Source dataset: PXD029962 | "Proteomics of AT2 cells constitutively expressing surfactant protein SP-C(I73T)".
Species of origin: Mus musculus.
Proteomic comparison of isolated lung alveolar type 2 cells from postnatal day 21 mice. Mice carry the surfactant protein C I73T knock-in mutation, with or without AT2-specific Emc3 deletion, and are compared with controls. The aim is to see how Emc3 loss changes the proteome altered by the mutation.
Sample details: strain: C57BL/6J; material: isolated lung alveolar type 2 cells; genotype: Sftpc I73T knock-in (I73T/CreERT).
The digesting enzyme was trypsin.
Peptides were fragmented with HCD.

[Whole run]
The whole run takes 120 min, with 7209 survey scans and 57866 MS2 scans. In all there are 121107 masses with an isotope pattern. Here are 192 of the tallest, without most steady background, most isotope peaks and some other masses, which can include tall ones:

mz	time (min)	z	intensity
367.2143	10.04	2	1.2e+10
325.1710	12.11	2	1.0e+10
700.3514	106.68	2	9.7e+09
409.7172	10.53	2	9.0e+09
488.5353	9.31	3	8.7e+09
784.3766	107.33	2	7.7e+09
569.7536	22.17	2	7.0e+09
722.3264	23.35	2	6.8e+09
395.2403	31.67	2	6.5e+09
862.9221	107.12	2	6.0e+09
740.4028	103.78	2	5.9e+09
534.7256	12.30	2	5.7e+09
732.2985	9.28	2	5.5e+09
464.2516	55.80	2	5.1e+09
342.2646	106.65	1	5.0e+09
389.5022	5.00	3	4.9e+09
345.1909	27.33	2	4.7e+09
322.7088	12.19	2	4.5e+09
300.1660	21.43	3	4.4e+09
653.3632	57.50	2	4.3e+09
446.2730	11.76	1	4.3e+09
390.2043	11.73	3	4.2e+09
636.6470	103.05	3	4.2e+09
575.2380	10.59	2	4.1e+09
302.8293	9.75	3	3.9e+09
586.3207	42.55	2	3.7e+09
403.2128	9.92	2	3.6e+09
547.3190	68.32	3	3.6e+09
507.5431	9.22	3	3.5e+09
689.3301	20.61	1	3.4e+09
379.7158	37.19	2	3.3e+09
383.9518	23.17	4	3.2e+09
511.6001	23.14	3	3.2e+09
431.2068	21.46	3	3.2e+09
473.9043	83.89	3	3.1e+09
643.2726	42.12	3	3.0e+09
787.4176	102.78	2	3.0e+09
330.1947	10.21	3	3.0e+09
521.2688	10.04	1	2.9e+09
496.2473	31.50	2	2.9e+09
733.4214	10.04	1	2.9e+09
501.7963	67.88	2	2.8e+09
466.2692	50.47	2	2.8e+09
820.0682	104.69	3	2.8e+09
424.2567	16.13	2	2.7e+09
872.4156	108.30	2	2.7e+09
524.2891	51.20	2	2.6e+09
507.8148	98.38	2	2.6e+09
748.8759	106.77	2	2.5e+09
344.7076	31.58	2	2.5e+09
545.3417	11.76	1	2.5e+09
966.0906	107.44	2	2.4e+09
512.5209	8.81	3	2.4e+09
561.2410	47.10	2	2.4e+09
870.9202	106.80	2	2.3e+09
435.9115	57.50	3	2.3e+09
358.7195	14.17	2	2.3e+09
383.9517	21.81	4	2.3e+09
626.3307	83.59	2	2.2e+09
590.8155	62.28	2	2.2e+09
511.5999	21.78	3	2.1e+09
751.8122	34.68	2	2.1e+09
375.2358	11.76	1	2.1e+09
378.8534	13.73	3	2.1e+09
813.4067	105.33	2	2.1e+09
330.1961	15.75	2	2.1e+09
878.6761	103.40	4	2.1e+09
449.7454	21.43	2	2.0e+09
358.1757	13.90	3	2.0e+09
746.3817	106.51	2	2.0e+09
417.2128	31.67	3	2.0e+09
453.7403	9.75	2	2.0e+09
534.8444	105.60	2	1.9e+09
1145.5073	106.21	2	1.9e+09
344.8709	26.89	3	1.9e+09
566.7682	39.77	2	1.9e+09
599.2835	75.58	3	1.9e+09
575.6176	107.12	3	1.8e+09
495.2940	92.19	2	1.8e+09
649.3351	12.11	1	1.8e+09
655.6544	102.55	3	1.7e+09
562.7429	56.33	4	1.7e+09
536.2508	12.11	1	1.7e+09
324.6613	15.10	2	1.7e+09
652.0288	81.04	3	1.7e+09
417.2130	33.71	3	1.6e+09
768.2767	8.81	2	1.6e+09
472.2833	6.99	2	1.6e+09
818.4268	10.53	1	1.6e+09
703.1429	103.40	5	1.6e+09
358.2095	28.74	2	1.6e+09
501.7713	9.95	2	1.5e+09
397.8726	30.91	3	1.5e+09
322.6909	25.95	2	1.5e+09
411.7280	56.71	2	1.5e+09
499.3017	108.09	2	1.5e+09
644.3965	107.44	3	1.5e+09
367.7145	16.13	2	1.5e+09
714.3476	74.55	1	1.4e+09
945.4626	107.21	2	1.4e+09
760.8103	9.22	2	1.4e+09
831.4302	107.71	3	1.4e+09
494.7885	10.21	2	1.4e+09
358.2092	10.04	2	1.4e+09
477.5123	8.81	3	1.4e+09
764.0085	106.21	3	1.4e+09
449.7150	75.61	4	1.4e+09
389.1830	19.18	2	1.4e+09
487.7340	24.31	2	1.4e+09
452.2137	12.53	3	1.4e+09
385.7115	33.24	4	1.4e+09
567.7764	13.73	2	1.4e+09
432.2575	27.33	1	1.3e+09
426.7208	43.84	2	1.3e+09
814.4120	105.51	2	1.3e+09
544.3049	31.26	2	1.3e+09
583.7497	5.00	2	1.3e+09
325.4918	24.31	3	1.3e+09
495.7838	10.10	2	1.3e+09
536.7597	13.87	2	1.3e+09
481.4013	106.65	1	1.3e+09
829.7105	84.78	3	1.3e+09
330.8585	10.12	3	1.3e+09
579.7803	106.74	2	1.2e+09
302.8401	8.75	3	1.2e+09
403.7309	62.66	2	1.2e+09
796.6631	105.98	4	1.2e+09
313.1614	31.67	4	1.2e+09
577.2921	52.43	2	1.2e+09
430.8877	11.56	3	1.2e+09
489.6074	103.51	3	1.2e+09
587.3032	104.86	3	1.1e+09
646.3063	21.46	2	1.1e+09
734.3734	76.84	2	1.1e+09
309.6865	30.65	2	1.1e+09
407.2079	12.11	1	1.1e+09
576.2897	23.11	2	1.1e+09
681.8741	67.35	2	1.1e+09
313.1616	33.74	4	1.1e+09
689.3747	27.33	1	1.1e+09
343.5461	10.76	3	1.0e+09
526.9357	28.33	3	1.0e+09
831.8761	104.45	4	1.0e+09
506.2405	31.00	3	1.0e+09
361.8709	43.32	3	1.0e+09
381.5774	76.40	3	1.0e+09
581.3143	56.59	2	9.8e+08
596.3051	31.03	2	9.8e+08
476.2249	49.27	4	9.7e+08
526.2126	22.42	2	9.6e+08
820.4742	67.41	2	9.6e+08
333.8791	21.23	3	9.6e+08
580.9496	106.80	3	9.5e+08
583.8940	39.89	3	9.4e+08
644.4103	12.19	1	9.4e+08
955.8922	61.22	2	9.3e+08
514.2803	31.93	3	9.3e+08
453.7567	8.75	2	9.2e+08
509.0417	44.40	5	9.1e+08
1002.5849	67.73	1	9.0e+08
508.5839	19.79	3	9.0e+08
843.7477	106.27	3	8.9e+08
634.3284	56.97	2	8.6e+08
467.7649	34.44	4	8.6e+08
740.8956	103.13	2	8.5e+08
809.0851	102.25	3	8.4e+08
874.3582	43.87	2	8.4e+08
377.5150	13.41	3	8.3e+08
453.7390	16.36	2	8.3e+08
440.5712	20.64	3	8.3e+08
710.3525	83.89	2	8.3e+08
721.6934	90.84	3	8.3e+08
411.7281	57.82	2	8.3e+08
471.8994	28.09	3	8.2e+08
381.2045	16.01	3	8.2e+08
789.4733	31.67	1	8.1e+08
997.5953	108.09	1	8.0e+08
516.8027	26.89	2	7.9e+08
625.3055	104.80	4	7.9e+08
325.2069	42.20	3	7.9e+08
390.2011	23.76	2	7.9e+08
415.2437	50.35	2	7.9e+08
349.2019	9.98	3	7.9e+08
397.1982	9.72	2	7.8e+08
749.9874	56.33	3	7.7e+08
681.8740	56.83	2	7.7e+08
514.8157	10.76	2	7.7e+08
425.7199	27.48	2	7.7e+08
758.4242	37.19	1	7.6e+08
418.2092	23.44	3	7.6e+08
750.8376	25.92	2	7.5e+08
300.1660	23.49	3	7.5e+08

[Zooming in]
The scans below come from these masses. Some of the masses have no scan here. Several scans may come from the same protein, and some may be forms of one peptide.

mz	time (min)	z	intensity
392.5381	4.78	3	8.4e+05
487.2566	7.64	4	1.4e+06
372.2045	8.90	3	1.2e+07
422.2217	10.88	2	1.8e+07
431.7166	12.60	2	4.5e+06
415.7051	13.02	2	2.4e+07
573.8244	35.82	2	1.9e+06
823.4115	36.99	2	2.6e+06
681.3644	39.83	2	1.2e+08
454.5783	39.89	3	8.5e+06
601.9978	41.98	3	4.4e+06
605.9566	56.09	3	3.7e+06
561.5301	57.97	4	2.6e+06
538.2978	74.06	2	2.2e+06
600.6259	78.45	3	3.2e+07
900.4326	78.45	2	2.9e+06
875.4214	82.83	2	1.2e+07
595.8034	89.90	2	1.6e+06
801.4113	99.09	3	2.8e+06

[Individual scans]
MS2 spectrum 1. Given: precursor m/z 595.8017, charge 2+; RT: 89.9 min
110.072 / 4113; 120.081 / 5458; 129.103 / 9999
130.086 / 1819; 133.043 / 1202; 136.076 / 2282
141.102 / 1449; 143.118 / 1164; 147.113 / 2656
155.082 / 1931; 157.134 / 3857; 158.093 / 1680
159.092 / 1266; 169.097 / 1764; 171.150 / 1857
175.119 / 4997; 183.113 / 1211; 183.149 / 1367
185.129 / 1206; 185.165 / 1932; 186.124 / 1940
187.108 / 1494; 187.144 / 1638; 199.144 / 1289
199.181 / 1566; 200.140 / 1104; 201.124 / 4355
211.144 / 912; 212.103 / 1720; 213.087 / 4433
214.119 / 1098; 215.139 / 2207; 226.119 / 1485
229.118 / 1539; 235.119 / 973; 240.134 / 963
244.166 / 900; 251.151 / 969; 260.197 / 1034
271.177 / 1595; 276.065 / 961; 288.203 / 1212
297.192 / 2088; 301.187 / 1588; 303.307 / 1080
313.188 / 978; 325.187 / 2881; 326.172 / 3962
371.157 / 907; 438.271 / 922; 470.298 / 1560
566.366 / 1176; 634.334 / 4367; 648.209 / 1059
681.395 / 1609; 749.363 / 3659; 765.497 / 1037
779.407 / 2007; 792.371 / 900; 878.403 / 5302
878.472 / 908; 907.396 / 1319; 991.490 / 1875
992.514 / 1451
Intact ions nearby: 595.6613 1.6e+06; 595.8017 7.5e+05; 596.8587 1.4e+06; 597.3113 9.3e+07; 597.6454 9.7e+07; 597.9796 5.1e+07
Assigned peaks: 147.11 -> y1 +K | 260.20 -> y2 +L | 792.37 -> y6 | 907.40 -> y7 +D | 185.13 -> b2 +AL | 129.10 -> y1-H2O | 130.09 -> y1-NH3 | 157.13 -> a2 | 133.04 -> imm. C(cam) | 159.09 -> imm. W
Proposed sequence: ALVDC[+57.0215]DWALK
Probability correct: 80%

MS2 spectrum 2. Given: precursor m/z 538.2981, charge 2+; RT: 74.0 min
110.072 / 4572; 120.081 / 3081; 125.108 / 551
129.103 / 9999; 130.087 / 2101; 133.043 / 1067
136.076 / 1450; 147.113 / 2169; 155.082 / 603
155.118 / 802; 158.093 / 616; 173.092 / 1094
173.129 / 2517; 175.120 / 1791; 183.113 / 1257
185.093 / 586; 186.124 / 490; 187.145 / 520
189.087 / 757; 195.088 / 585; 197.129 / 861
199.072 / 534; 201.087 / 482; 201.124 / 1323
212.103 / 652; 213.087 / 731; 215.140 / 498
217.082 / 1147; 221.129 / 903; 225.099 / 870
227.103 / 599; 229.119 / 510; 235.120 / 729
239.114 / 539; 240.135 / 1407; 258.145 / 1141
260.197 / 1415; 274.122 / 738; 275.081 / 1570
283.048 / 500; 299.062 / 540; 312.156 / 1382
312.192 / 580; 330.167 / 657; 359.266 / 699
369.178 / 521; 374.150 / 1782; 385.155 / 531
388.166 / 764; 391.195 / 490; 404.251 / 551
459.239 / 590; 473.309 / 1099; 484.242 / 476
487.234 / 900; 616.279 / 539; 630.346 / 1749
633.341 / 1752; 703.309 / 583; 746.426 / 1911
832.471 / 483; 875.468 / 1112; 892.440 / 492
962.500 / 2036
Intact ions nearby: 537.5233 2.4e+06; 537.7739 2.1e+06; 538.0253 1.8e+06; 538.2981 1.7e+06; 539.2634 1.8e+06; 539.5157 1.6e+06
Assigned peaks: 147.11 -> y1 +K | 260.20 -> y2 +L | 359.27 -> y3 +V | 473.31 -> y4 +N | 633.34 -> y5 +C[+57.0215] | 746.43 -> y6 +L | 875.47 -> y7 +E | 962.50 -> y8 +S | 201.12 -> b2 +LS | 330.17 -> b3 +E | 129.10 -> y1-H2O | 130.09 -> y1-NH3 | 183.11 -> b2-H2O | 312.16 -> b3-H2O | 173.13 -> a2 | 374.15 -> int C[+57.0215]NV | 388.17 -> int LC[+57.0215]N | 487.23 -> int LC[+57.0215]NV | 133.04 -> imm. C(cam)
Proposed sequence: LSELC[+57.0215]NVLK
Probability correct: 99%

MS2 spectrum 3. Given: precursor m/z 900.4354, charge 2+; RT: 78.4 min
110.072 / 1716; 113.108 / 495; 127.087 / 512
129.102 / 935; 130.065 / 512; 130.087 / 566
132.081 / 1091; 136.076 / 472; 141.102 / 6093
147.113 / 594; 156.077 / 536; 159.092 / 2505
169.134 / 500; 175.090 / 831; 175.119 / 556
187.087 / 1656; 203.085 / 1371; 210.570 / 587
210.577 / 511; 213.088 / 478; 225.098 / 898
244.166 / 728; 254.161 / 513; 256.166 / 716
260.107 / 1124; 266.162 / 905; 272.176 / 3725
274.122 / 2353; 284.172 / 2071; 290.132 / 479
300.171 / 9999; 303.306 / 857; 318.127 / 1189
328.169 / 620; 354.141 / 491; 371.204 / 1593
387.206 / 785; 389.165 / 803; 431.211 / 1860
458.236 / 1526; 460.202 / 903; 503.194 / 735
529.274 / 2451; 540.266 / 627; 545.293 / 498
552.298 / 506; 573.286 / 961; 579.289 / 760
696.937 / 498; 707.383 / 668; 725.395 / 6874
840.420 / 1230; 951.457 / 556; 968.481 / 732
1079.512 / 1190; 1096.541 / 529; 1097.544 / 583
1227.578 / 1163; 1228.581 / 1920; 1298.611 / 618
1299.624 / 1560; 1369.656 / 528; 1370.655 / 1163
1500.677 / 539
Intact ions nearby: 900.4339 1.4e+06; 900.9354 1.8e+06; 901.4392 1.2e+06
Assigned peaks: 147.11 -> y1 +K | 284.17 -> y2 +H | 371.20 -> y3 +S | 458.24 -> y4 +S | 529.27 -> y5 +A | 725.40 -> y7 +PV | 840.42 -> y8 +D | 968.48 -> y9 +Q | 1096.54 -> y10 +Q | 1227.58 -> y11 +M | 1298.61 -> y12 +A | 1369.66 -> y13 +A | 300.17 -> b2 +LW | 431.21 -> b3 +M | 573.29 -> b5 +AA | 129.10 -> y1-H2O | 130.09 -> y1-NH3 | 266.16 -> y2-H2O | 707.38 -> y7-H2O | 951.46 -> y9-NH3 | 1079.51 -> y10-NH3 | 272.18 -> a2 | 545.29 -> a5 | 175.09 -> int MA-CO | 203.09 -> int MA | 213.09 -> int DP | 225.10 -> int SH | 260.11 -> int MQ | 274.12 -> int MAA | 290.13 -> int WM-CO | 318.13 -> int WM | 389.17 -> int WMA | 460.20 -> int WMAA | 503.19 -> int MQQD | 579.29 -> int PVASSH | 110.07 -> imm. H | 159.09 -> imm. W | 1097.54 -> y10 13C
Proposed sequence: LWMAAMQQDPVASSHK
Probability correct: 99%

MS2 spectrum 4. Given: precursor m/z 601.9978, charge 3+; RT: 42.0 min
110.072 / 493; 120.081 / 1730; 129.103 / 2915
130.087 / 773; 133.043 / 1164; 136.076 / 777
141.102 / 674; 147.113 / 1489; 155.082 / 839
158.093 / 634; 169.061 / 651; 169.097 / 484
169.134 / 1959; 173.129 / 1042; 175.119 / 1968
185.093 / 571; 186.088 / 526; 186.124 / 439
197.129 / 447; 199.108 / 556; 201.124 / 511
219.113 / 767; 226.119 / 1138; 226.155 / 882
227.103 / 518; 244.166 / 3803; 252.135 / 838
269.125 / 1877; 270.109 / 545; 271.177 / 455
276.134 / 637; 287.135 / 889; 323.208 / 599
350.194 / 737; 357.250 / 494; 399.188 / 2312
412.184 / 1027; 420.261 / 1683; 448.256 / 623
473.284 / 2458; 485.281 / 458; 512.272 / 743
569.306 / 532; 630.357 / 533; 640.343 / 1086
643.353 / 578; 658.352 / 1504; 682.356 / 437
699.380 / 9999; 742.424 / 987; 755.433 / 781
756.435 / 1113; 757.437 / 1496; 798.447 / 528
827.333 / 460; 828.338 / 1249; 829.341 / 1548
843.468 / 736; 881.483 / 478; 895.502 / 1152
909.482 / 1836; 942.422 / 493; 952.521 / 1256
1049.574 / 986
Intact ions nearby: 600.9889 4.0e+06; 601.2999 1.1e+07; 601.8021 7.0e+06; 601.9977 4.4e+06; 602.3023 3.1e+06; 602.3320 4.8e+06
Assigned peaks: 175.12 -> y1 +R | 473.28 -> y4 +GQI | 699.38 -> y6 +PE | 350.19 -> y6^2+ | 798.45 -> y7 +V | 895.50 -> y8 +P | 448.26 -> y8^2+ | 952.52 -> y9 +G | 1049.57 -> y10 +P | 201.12 -> b2 +SL | 658.35 -> b7 | 909.48 -> b10 +PPG | 158.09 -> y1-NH3 | 271.18 -> y2-NH3 | 682.36 -> y6-NH3 | 569.31 -> b6-H2O | 640.34 -> b7-H2O | 173.13 -> a2 | 630.36 -> a7 | 881.48 -> a10 | 252.14 -> int PPG | 412.18 -> int PEGQ
Proposed sequence: SLGK[+57.0215]GSAPPGPVPEGQIR
Probability correct: 60%
Next best: [+57.0215]-SLGKGSAPPGPVPEGQIR 10%
The site of the modification is ambiguous.

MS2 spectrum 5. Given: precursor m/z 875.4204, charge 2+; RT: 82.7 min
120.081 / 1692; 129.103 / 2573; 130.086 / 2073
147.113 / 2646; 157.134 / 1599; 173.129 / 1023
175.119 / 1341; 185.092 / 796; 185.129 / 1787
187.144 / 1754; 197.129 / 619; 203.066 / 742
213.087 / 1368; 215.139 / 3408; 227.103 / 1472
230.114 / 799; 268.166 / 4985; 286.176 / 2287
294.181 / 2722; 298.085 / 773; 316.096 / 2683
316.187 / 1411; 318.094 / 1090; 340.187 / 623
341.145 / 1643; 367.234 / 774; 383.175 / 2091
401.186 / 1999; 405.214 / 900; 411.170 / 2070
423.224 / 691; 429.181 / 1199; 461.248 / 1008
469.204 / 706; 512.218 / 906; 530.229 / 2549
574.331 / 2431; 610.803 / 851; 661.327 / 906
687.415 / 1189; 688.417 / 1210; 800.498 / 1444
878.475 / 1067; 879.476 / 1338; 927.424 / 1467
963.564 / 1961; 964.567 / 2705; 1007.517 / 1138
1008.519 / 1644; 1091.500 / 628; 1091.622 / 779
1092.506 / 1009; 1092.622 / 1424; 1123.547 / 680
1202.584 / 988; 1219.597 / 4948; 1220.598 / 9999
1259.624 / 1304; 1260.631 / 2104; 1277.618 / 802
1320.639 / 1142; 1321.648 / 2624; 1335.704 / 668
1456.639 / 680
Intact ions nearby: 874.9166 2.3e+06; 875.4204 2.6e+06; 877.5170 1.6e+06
Assigned peaks: 175.12 -> y1 +R | 461.25 -> y4 +NTA | 574.33 -> y5 +L | 687.42 -> y6 +I | 800.50 -> y7 +L | 963.56 -> y8 +Y | 1091.62 -> y9 +Q | 203.07 -> b2 +SD | 318.09 -> b3 +D
Proposed sequence: SDDPDQ[+0.9840]QYLILNTAR
Probability correct: 65%
Next best: SDDPDQQ[+0.9840]YLILNTAR 25%
The site of the modification is ambiguous.

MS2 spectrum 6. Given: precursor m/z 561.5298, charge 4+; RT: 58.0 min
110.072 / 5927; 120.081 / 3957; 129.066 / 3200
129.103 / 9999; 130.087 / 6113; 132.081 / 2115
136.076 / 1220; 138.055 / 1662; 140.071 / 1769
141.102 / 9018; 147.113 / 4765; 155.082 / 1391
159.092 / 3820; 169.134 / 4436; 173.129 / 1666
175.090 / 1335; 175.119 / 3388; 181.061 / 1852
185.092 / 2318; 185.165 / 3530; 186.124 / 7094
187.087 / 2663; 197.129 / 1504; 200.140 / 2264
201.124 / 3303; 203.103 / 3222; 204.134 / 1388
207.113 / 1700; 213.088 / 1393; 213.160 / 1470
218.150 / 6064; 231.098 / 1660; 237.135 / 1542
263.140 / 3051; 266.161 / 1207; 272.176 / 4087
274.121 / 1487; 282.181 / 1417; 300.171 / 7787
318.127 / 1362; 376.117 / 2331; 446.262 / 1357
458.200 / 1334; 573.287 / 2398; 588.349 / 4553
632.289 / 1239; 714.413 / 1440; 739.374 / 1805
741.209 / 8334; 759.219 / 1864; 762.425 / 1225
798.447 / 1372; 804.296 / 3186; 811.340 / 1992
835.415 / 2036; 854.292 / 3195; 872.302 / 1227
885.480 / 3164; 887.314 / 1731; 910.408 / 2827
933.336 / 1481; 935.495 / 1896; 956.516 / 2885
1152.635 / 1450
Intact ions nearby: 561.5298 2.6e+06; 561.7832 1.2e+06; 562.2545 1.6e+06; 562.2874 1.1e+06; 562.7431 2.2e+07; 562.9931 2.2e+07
Compared with scan 3, this peptide measures about 443.23 Da heavier. The peaks in common include scan 3's b2, b5 and y1.
Assigned peaks: 147.11 -> y1 +K | 218.15 -> y2 +A | 446.26 -> y4 +ID | 798.45 -> y7 +SHK | 885.48 -> y8 +S | 956.52 -> y9 +A | 1152.64 -> y11 +PV | 300.17 -> b2 +LW | 573.29 -> b5 +MAA | 129.10 -> y1-H2O | 130.09 -> y1-NH3 | 200.14 -> y2-H2O | 201.12 -> y2-NH3 | 272.18 -> a2 | 274.12 -> int MAA | 110.07 -> imm. H | 159.09 -> imm. W
Proposed sequence: LWMAAM[+15.9949]QQDPVASSHKIDAK
Probability correct: 85%
Next best: LWM[+15.9949]AAMQQDPVASSHKIDAK 5%
The site of the modification is ambiguous.

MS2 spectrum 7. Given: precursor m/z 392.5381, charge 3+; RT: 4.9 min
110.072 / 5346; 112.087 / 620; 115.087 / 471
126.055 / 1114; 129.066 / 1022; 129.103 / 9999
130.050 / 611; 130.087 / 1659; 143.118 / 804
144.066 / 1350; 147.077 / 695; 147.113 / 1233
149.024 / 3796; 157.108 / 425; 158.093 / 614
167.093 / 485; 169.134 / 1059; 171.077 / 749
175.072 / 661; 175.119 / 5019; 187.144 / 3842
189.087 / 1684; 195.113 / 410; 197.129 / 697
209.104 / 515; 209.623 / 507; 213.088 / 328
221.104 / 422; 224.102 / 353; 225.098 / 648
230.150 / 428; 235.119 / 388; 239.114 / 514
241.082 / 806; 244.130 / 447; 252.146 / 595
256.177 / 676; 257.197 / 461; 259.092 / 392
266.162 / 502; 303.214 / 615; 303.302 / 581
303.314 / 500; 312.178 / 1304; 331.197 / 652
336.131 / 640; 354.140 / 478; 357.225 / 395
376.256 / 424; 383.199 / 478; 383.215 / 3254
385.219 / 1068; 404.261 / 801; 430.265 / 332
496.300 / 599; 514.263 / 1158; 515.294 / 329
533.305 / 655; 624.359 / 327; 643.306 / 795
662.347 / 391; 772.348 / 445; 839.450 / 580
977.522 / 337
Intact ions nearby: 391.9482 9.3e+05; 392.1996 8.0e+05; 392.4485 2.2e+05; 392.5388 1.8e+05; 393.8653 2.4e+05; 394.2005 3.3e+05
Assigned peaks: 175.12 -> y1 +R | 303.21 -> y2 +K | 404.26 -> y3 +T | 533.31 -> y4 +E | 662.35 -> y5 +E | 256.18 -> b2 +RV | 385.22 -> b3 +E | 514.26 -> b4 +E | 643.31 -> b5 +E | 772.35 -> b6 +E | 157.11 -> y1-H2O | 158.09 -> y1-NH3 | 515.29 -> y4-H2O | 357.23 -> a3 | 112.09 -> imm. R-NH3
Proposed sequence: RVEEEETKR
Probability correct: 90%

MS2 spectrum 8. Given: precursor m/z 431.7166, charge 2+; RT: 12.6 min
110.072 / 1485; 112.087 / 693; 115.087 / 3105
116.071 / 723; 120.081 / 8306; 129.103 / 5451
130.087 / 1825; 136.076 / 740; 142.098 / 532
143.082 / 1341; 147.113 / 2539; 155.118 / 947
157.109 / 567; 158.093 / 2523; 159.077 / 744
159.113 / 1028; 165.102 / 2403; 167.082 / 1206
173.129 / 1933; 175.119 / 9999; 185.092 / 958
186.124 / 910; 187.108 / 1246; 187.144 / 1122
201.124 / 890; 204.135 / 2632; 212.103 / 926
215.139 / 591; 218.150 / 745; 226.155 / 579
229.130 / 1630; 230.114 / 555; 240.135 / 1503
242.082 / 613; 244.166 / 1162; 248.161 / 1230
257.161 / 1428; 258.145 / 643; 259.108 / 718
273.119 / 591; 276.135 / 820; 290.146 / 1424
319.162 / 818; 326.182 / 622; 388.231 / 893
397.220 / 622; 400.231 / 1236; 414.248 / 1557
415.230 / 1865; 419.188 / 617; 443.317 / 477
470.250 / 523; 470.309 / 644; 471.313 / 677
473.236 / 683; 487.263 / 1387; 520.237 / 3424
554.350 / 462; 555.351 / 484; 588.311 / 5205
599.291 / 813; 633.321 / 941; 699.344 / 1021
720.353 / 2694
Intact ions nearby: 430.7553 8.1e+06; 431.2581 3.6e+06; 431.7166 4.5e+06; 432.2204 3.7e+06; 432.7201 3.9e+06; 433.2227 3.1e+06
Assigned peaks: 175.12 -> y1 +R | 290.15 -> y2 +D | 419.19 -> y3 +E | 520.24 -> y4 +T | 633.32 -> y5 +L | 720.35 -> y6 +S | 143.08 -> b2 +AA | 230.11 -> b3 +S | 157.11 -> y1-H2O | 158.09 -> y1-NH3 | 273.12 -> y2-NH3 | 212.10 -> b3-H2O | 115.09 -> a2 | 112.09 -> imm. R-NH3
Proposed sequence: AASLTEDR
Probability correct: 99%

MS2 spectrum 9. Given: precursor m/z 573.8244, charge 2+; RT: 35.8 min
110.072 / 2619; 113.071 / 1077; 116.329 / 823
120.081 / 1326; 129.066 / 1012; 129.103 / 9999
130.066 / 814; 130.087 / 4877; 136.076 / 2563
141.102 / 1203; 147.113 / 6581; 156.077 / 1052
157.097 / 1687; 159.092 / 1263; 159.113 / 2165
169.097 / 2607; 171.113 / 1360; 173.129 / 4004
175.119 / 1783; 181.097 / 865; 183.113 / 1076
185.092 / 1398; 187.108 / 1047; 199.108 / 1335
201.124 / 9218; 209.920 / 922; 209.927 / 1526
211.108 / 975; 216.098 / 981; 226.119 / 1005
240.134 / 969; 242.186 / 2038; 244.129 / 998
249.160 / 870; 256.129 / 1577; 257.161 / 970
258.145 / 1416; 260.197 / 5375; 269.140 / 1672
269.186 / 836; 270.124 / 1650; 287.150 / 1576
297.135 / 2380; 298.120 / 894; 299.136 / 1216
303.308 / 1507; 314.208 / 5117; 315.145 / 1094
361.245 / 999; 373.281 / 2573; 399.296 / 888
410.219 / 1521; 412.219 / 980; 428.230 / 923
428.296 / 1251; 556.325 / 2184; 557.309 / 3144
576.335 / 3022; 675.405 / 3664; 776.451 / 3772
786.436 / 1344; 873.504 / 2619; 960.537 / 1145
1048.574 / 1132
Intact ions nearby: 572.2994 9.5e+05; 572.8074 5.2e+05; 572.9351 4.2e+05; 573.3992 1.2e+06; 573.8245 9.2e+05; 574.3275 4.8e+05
Assigned peaks: 147.11 -> y1 +K | 260.20 -> y2 +L | 361.25 -> y3 +T | 576.34 -> y5 +NT | 675.41 -> y6 +V | 776.45 -> y7 +T | 873.50 -> y8 +P | 960.54 -> y9 +S | 187.11 -> b2 +VS | 129.10 -> y1-H2O | 130.09 -> y1-NH3 | 242.19 -> y2-H2O | 169.10 -> b2-H2O | 256.13 -> b3-H2O | 159.11 -> a2 | 412.22 -> int PTVN
Proposed sequence: VSSPTVNTTLK
Probability correct: 99%

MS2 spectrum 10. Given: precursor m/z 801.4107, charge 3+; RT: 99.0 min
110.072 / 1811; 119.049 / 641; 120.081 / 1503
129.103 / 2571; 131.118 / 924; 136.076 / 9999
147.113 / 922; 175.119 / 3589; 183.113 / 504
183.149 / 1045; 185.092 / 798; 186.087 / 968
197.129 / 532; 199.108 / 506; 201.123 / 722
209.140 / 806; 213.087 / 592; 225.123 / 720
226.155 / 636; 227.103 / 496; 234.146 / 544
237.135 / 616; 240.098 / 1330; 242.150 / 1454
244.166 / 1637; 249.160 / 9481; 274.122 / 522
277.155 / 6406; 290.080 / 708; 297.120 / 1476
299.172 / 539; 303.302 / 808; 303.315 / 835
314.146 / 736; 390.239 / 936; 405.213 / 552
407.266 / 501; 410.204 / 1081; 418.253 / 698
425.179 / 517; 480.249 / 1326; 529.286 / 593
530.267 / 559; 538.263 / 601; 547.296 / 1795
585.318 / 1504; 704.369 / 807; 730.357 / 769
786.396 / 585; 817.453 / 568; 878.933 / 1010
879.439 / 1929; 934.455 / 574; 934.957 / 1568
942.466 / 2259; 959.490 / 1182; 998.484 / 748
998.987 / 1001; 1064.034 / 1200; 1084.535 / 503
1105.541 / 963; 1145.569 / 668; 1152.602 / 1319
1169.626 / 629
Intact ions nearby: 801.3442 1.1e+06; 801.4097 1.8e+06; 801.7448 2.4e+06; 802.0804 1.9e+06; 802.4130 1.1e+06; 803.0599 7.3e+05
Assigned peaks: 175.12 -> y1 +R | 418.25 -> y3 +SR | 547.30 -> y4 +E | 959.49 -> y8 | 480.25 -> y8^2+ | 1169.63 -> y10 +PL | 585.32 -> y10^2+ | 786.40 -> y13^2+ +LC[+57.0215]E | 878.93 -> y15^2+ +GQ | 277.16 -> b2 +LY | 390.24 -> b3 +L | 529.29 -> y4-H2O | 530.27 -> y4-NH3 | 942.47 -> y8-NH3 | 1152.60 -> y10-NH3 | 934.46 -> y16-NH3^2+ | 998.48 -> y17-NH3^2+ | 1105.54 -> b19-H2O^2+ | 249.16 -> a2 | 183.11 -> int SL-H2O | 185.09 -> int PS | 186.09 -> int QG | 199.11 -> int EP-CO | 201.12 -> int SL | 227.10 -> int EP | 242.15 -> int LQ | 274.12 -> int LC[+57.0215] | 290.08 -> int C[+57.0215]E | 299.17 -> int GQL | 314.15 -> int QQG | 405.21 -> int YLQ | 136.08 -> imm. Y | 879.44 -> y15^2+ 13C | 998.99 -> y17-NH3^2+ 13C
Proposed sequence: LYLQQGQLC[+57.0215]EPLPSLDESRR
Probability correct: 90%

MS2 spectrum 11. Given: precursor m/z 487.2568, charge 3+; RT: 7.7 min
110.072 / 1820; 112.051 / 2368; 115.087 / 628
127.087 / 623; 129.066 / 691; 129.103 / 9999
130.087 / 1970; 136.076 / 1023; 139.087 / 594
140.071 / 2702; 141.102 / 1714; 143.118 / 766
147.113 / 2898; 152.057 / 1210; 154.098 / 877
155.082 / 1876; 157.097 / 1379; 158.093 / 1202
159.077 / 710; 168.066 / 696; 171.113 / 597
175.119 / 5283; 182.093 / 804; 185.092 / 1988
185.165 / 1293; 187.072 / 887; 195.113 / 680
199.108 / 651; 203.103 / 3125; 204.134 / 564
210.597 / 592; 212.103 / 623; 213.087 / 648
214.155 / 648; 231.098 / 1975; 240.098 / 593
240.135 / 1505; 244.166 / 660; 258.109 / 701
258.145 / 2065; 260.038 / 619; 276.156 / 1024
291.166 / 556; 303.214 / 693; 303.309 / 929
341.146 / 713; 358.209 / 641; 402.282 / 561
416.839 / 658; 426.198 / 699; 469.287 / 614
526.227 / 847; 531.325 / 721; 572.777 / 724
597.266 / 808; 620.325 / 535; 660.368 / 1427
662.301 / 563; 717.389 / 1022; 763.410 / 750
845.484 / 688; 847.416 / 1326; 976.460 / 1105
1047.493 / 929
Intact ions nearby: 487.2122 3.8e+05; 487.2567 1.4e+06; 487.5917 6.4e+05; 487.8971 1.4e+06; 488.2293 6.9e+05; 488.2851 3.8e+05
Assigned peaks: 175.12 -> y1 +R | 303.21 -> y2 +K | 402.28 -> y3 +V | 531.33 -> y4 +E | 660.37 -> y5 +E | 845.48 -> y6 +K[+57.0215] | 158.09 -> y1-NH3 | 182.09 -> b2-H2O | 526.23 -> b5-H2O | 597.27 -> b6-H2O
Proposed sequence: QATENAK[+57.0215]EEVKR
Probability correct: 70%

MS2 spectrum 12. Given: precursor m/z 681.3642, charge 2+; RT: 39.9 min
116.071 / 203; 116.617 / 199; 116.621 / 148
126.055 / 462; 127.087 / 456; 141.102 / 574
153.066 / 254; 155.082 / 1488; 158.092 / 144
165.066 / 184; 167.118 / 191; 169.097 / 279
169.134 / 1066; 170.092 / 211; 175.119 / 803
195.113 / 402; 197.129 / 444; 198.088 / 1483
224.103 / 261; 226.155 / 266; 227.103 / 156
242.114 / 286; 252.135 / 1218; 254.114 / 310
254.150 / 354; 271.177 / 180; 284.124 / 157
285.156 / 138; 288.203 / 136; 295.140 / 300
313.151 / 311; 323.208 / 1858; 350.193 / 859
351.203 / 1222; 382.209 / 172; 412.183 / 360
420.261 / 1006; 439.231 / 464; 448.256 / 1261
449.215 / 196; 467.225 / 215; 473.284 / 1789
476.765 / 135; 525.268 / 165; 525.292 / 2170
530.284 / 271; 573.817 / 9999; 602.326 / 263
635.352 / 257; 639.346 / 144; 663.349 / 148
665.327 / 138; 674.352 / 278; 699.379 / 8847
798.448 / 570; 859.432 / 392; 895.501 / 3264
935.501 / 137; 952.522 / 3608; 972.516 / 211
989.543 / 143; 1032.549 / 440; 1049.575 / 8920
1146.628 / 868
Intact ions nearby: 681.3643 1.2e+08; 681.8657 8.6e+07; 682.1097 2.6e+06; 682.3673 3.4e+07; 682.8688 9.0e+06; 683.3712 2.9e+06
Assigned peaks: 175.12 -> y1 +R | 288.20 -> y2 +I | 473.28 -> y4 +GQ | 602.33 -> y5 +E | 699.38 -> y6 +P | 798.45 -> y7 +V | 895.50 -> y8 +P | 448.26 -> y8^2+ | 952.52 -> y9 +G | 476.77 -> y9^2+ | 1049.58 -> y10 +P | 525.29 -> y10^2+ | 1146.63 -> y11 +P | 573.82 -> y11^2+ | 313.15 -> b4 | 467.23 -> b6 +PG | 663.35 -> b8 +PV | 158.09 -> y1-NH3 | 271.18 -> y2-NH3 | 935.50 -> y9-NH3 | 1032.55 -> y10-NH3 | 198.09 -> b3-H2O | 295.14 -> b4-H2O | 449.22 -> b6-H2O | 285.16 -> a4 | 439.23 -> a6 | 635.35 -> a8 | 127.09 -> int PG-CO | 141.10 -> int AP-CO | 155.08 -> int PG | 167.12 -> int PP-CO | 169.10 -> int AP | 169.13 -> int PV-CO | 195.11 -> int PP | 197.13 -> int PV | 227.10 -> int PE | 252.14 -> int PPG | 254.15 -> int GPV | 284.12 -> int PEG | 351.20 -> int PGPV | 412.18 -> int PEGQ | 525.27 -> int PEGQI
Proposed sequence: GSAPPGPVPEGQIR
Probability correct: 99%

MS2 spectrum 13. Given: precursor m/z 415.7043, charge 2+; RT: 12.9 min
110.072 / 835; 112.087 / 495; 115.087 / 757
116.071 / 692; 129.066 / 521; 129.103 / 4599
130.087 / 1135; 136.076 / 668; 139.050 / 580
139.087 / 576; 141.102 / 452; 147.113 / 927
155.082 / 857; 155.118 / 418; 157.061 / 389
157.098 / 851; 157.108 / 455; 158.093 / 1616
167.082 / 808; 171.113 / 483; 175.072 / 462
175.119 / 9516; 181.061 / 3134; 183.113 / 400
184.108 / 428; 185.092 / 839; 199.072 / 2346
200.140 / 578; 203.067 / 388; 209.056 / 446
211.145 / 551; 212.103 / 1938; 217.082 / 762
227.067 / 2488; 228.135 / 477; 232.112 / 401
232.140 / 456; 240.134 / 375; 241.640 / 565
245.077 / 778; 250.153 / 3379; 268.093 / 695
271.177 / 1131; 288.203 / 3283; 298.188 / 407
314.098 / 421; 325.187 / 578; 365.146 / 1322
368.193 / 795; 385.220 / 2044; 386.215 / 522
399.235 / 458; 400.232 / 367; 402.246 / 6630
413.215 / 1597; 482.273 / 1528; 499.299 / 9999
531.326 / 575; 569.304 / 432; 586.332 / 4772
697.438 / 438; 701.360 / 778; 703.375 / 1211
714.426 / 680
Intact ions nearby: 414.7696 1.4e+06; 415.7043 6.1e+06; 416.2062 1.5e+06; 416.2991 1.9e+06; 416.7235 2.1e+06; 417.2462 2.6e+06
Assigned peaks: 175.12 -> y1 +R | 288.20 -> y2 +L | 402.25 -> y3 +N | 499.30 -> y4 +P | 250.15 -> y4^2+ | 586.33 -> y5 +S | 701.36 -> y6 +D | 245.08 -> b2 +ED | 157.11 -> y1-H2O | 158.09 -> y1-NH3 | 271.18 -> y2-NH3 | 385.22 -> y3-NH3 | 482.27 -> y4-NH3 | 241.64 -> y4-NH3^2+ | 569.30 -> y5-NH3 | 227.07 -> b2-H2O | 314.10 -> b3-H2O | 217.08 -> a2 | 157.10 -> int SP-CO | 167.08 -> int SP-H2O | 175.07 -> int DS-CO | 184.11 -> int PN-CO | 185.09 -> int SP | 200.14 -> int NL-CO | 203.07 -> int DS | 212.10 -> int PN | 228.14 -> int NL | 325.19 -> int PNL | 112.09 -> imm. R-NH3
Proposed sequence: EDSPNLR
Probability correct: 99%

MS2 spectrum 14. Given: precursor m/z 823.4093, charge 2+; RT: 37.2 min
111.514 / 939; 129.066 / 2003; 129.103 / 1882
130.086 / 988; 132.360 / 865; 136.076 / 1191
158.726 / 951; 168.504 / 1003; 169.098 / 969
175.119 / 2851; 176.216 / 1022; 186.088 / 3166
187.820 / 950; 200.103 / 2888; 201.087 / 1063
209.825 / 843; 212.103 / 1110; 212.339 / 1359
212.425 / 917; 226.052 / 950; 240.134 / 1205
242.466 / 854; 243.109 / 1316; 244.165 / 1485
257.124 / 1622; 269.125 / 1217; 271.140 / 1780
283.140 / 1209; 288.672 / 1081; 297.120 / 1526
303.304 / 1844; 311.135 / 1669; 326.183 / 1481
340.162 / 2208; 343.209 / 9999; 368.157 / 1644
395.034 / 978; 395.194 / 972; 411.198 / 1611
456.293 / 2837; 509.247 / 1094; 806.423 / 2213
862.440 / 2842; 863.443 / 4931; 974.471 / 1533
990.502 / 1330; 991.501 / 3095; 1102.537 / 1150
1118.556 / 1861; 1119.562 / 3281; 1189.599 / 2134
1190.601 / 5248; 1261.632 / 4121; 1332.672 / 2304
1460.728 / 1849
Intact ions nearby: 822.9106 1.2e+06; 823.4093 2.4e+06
Assigned peaks: 175.12 -> y1 +R | 343.21 -> y3 +PA | 456.29 -> y4 +I | 862.44 -> y8 | 991.50 -> y9 +Q[+0.9840] | 1119.56 -> y10 +Q | 1190.60 -> y11 +A | 1261.63 -> y12 +A | 1332.67 -> y13 +A | 1460.73 -> y15 +GA | 186.09 -> b2 +GQ | 243.11 -> b3 +G | 326.18 -> y3-NH3 | 974.47 -> y9-NH3 | 1102.54 -> y10-NH3 | 297.12 -> b4-NH3 | 368.16 -> b5-NH3 | 509.25 -> b7-H2O | 129.07 -> int GA | 169.10 -> int PA | 200.10 -> int AQ | 257.12 -> int QGA | 271.14 -> int AAQ | 136.08 -> imm. Y
Proposed sequence: GQGAAAAQQ[+0.9840]GGYEIPAR
Probability correct: 15%
Next best: GQGAAAAQ[+0.9840]QGGYEIPAR 10%
The site of the modification is ambiguous.

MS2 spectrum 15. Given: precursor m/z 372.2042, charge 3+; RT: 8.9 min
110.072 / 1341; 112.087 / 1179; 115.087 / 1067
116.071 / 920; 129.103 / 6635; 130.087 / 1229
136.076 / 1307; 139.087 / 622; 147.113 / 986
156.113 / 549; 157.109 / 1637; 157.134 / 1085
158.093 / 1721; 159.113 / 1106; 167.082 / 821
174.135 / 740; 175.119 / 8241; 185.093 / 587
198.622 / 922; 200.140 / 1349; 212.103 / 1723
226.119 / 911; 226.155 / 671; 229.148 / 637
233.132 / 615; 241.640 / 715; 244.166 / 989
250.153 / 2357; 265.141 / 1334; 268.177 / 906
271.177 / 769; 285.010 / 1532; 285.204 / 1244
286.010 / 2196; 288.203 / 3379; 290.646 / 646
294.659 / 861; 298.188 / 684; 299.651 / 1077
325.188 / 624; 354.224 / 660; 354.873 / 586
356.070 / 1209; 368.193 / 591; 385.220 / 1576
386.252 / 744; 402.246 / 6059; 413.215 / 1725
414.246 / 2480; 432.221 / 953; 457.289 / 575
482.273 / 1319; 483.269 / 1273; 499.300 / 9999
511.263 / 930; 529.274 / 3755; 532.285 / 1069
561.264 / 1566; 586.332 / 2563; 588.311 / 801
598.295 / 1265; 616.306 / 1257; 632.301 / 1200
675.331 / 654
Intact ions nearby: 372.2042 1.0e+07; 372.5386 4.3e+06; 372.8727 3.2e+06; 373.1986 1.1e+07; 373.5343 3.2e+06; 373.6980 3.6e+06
Compared with scan 13, this peptide measures about 284.20 Da heavier. Recurring here: scan 13's y1, y2, y3, y4, y4^2+ and y5. Moved by the same mass: scan 13's b2 to 529.27 (b4 here).
Assigned peaks: 175.12 -> y1 +R | 288.20 -> y2 +L | 402.25 -> y3 +N | 499.30 -> y4 +P | 250.15 -> y4^2+ | 586.33 -> y5 +S | 285.20 -> b2 +RK | 414.25 -> b3 +E | 529.27 -> b4 +D | 265.14 -> b4^2+ | 616.31 -> b5 +S | 157.11 -> y1-H2O | 158.09 -> y1-NH3 | 271.18 -> y2-NH3 | 385.22 -> y3-NH3 | 482.27 -> y4-NH3 | 241.64 -> y4-NH3^2+ | 268.18 -> b2-NH3 | 198.62 -> b3-H2O^2+ | 511.26 -> b4-H2O | 598.30 -> b5-H2O | 299.65 -> b5-H2O^2+ | 386.25 -> a3 | 588.31 -> a5 | 167.08 -> int SP-H2O | 185.09 -> int SP | 212.10 -> int PN | 325.19 -> int PNL | 112.09 -> imm. R-NH3
Proposed sequence: RKEDSPNLR
Probability correct: 99%

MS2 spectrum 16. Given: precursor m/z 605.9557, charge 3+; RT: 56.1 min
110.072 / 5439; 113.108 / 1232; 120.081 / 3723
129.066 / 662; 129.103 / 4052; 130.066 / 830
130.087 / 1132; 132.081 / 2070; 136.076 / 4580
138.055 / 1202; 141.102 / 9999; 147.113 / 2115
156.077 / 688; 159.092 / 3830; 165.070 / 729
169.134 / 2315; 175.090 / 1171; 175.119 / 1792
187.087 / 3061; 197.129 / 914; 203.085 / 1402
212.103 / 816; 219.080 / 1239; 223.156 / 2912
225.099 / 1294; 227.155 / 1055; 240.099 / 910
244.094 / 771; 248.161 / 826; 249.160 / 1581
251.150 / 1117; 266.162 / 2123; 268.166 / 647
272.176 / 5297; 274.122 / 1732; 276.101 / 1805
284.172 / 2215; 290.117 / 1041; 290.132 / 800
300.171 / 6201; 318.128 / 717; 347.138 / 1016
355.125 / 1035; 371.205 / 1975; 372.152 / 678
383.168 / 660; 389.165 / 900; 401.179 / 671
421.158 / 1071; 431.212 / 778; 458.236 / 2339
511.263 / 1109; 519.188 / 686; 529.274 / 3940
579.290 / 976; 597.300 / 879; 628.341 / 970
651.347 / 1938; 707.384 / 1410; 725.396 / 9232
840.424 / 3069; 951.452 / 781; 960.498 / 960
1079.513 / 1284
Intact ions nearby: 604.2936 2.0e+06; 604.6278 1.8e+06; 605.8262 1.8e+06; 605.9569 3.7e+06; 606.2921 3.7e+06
Compared with scan 3, the neutral mass is about 15.99 Da heavier. Shared peaks include that scan's b3, y1, y2, y3, y4, y5, y7 and y8.
Assigned peaks: 147.11 -> y1 +K | 284.17 -> y2 +H | 371.21 -> y3 +S | 458.24 -> y4 +S | 529.27 -> y5 +A | 628.34 -> y6 +V | 725.40 -> y7 +P | 840.42 -> y8 +D | 300.17 -> b2 +LW | 431.21 -> b3 +M | 129.10 -> y1-H2O | 130.09 -> y1-NH3 | 266.16 -> y2-H2O | 511.26 -> y5-H2O | 707.38 -> y7-H2O | 951.45 -> y9-NH3 | 1079.51 -> y10-NH3 | 272.18 -> a2 | 169.13 -> int PV-CO | 175.09 -> int MA-CO | 197.13 -> int PV | 203.09 -> int MA | 219.08 -> int AM[+15.9949] | 225.10 -> int SH | 244.09 -> int QD | 268.17 -> int PVA | 274.12 -> int MAA | 276.10 -> int M[+15.9949]Q | 290.12 -> int AAM[+15.9949] | 290.13 -> int WM-CO | 318.13 -> int WM | 347.14 -> int AM[+15.9949]Q | 372.15 -> int QQD | 383.17 -> int ASSH | 389.17 -> int WMA | 421.16 -> int MAAM[+15.9949] | 519.19 -> int M[+15.9949]QQD | 579.29 -> int PVASSH | 110.07 -> imm. H | 159.09 -> imm. W
Proposed sequence: LWMAAM[+15.9949]QQDPVASSHK
Probability correct: 90%
Next best: LWM[+15.9949]AAMQQDPVASSHK 5%
The site of the modification is ambiguous.

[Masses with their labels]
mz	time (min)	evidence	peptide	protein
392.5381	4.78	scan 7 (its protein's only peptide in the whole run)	RVEEEETKR	Drc1 (rests on one peptide)
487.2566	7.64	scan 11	QATENAK[+57.0215]EEVKR (uncertain)	Eef1g, if the peptide is right
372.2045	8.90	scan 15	RKEDSPNLR	Gsto1
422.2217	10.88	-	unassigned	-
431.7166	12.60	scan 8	AASLTEDR	Eif4g1
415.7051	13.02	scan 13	EDSPNLR	Gsto1
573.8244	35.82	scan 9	VSSPTVNTTLK	Klc4
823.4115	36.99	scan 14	GQGAAAAQQ[+0.9840]GGYEIPAR (only a guess)	Klc4, if the peptide is right
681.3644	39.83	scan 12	GSAPPGPVPEGQIR	Gsto1
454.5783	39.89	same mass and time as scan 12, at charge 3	GSAPPGPVPEGQIR	Gsto1
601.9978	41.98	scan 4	SLGK[+57.0215]GSAPPGPVPEGQIR (uncertain)	Gsto1, if the peptide is right
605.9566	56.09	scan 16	LWMAAM[+15.9949]QQDPVASSHK (site uncertain)	Gsto1
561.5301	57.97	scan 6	LWMAAM[+15.9949]QQDPVASSHKIDAK (site uncertain)	Gsto1
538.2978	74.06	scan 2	LSELC[+57.0215]NVLK	Ipo4
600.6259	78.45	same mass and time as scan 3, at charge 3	LWMAAMQQDPVASSHK	Gsto1
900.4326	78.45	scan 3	LWMAAMQQDPVASSHK	Gsto1
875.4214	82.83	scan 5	SDDPDQ[+0.9840]QYLILNTAR (site uncertain)	Vps35
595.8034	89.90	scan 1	ALVDC[+57.0215]DWALK (uncertain)	Ttc12, if the peptide is right
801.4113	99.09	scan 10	LYLQQGQLC[+57.0215]EPLPSLDESRR	Naprt

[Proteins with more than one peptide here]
- Scans 3, 6, 12, 13, 15 and 16: 5 peptides of Glutathione S-transferase omega-1 (Gsto1, O09131). These scans cover residues 12-25, 135-143 and 200-219 of its 240 residues. Scan 4 may belong here too.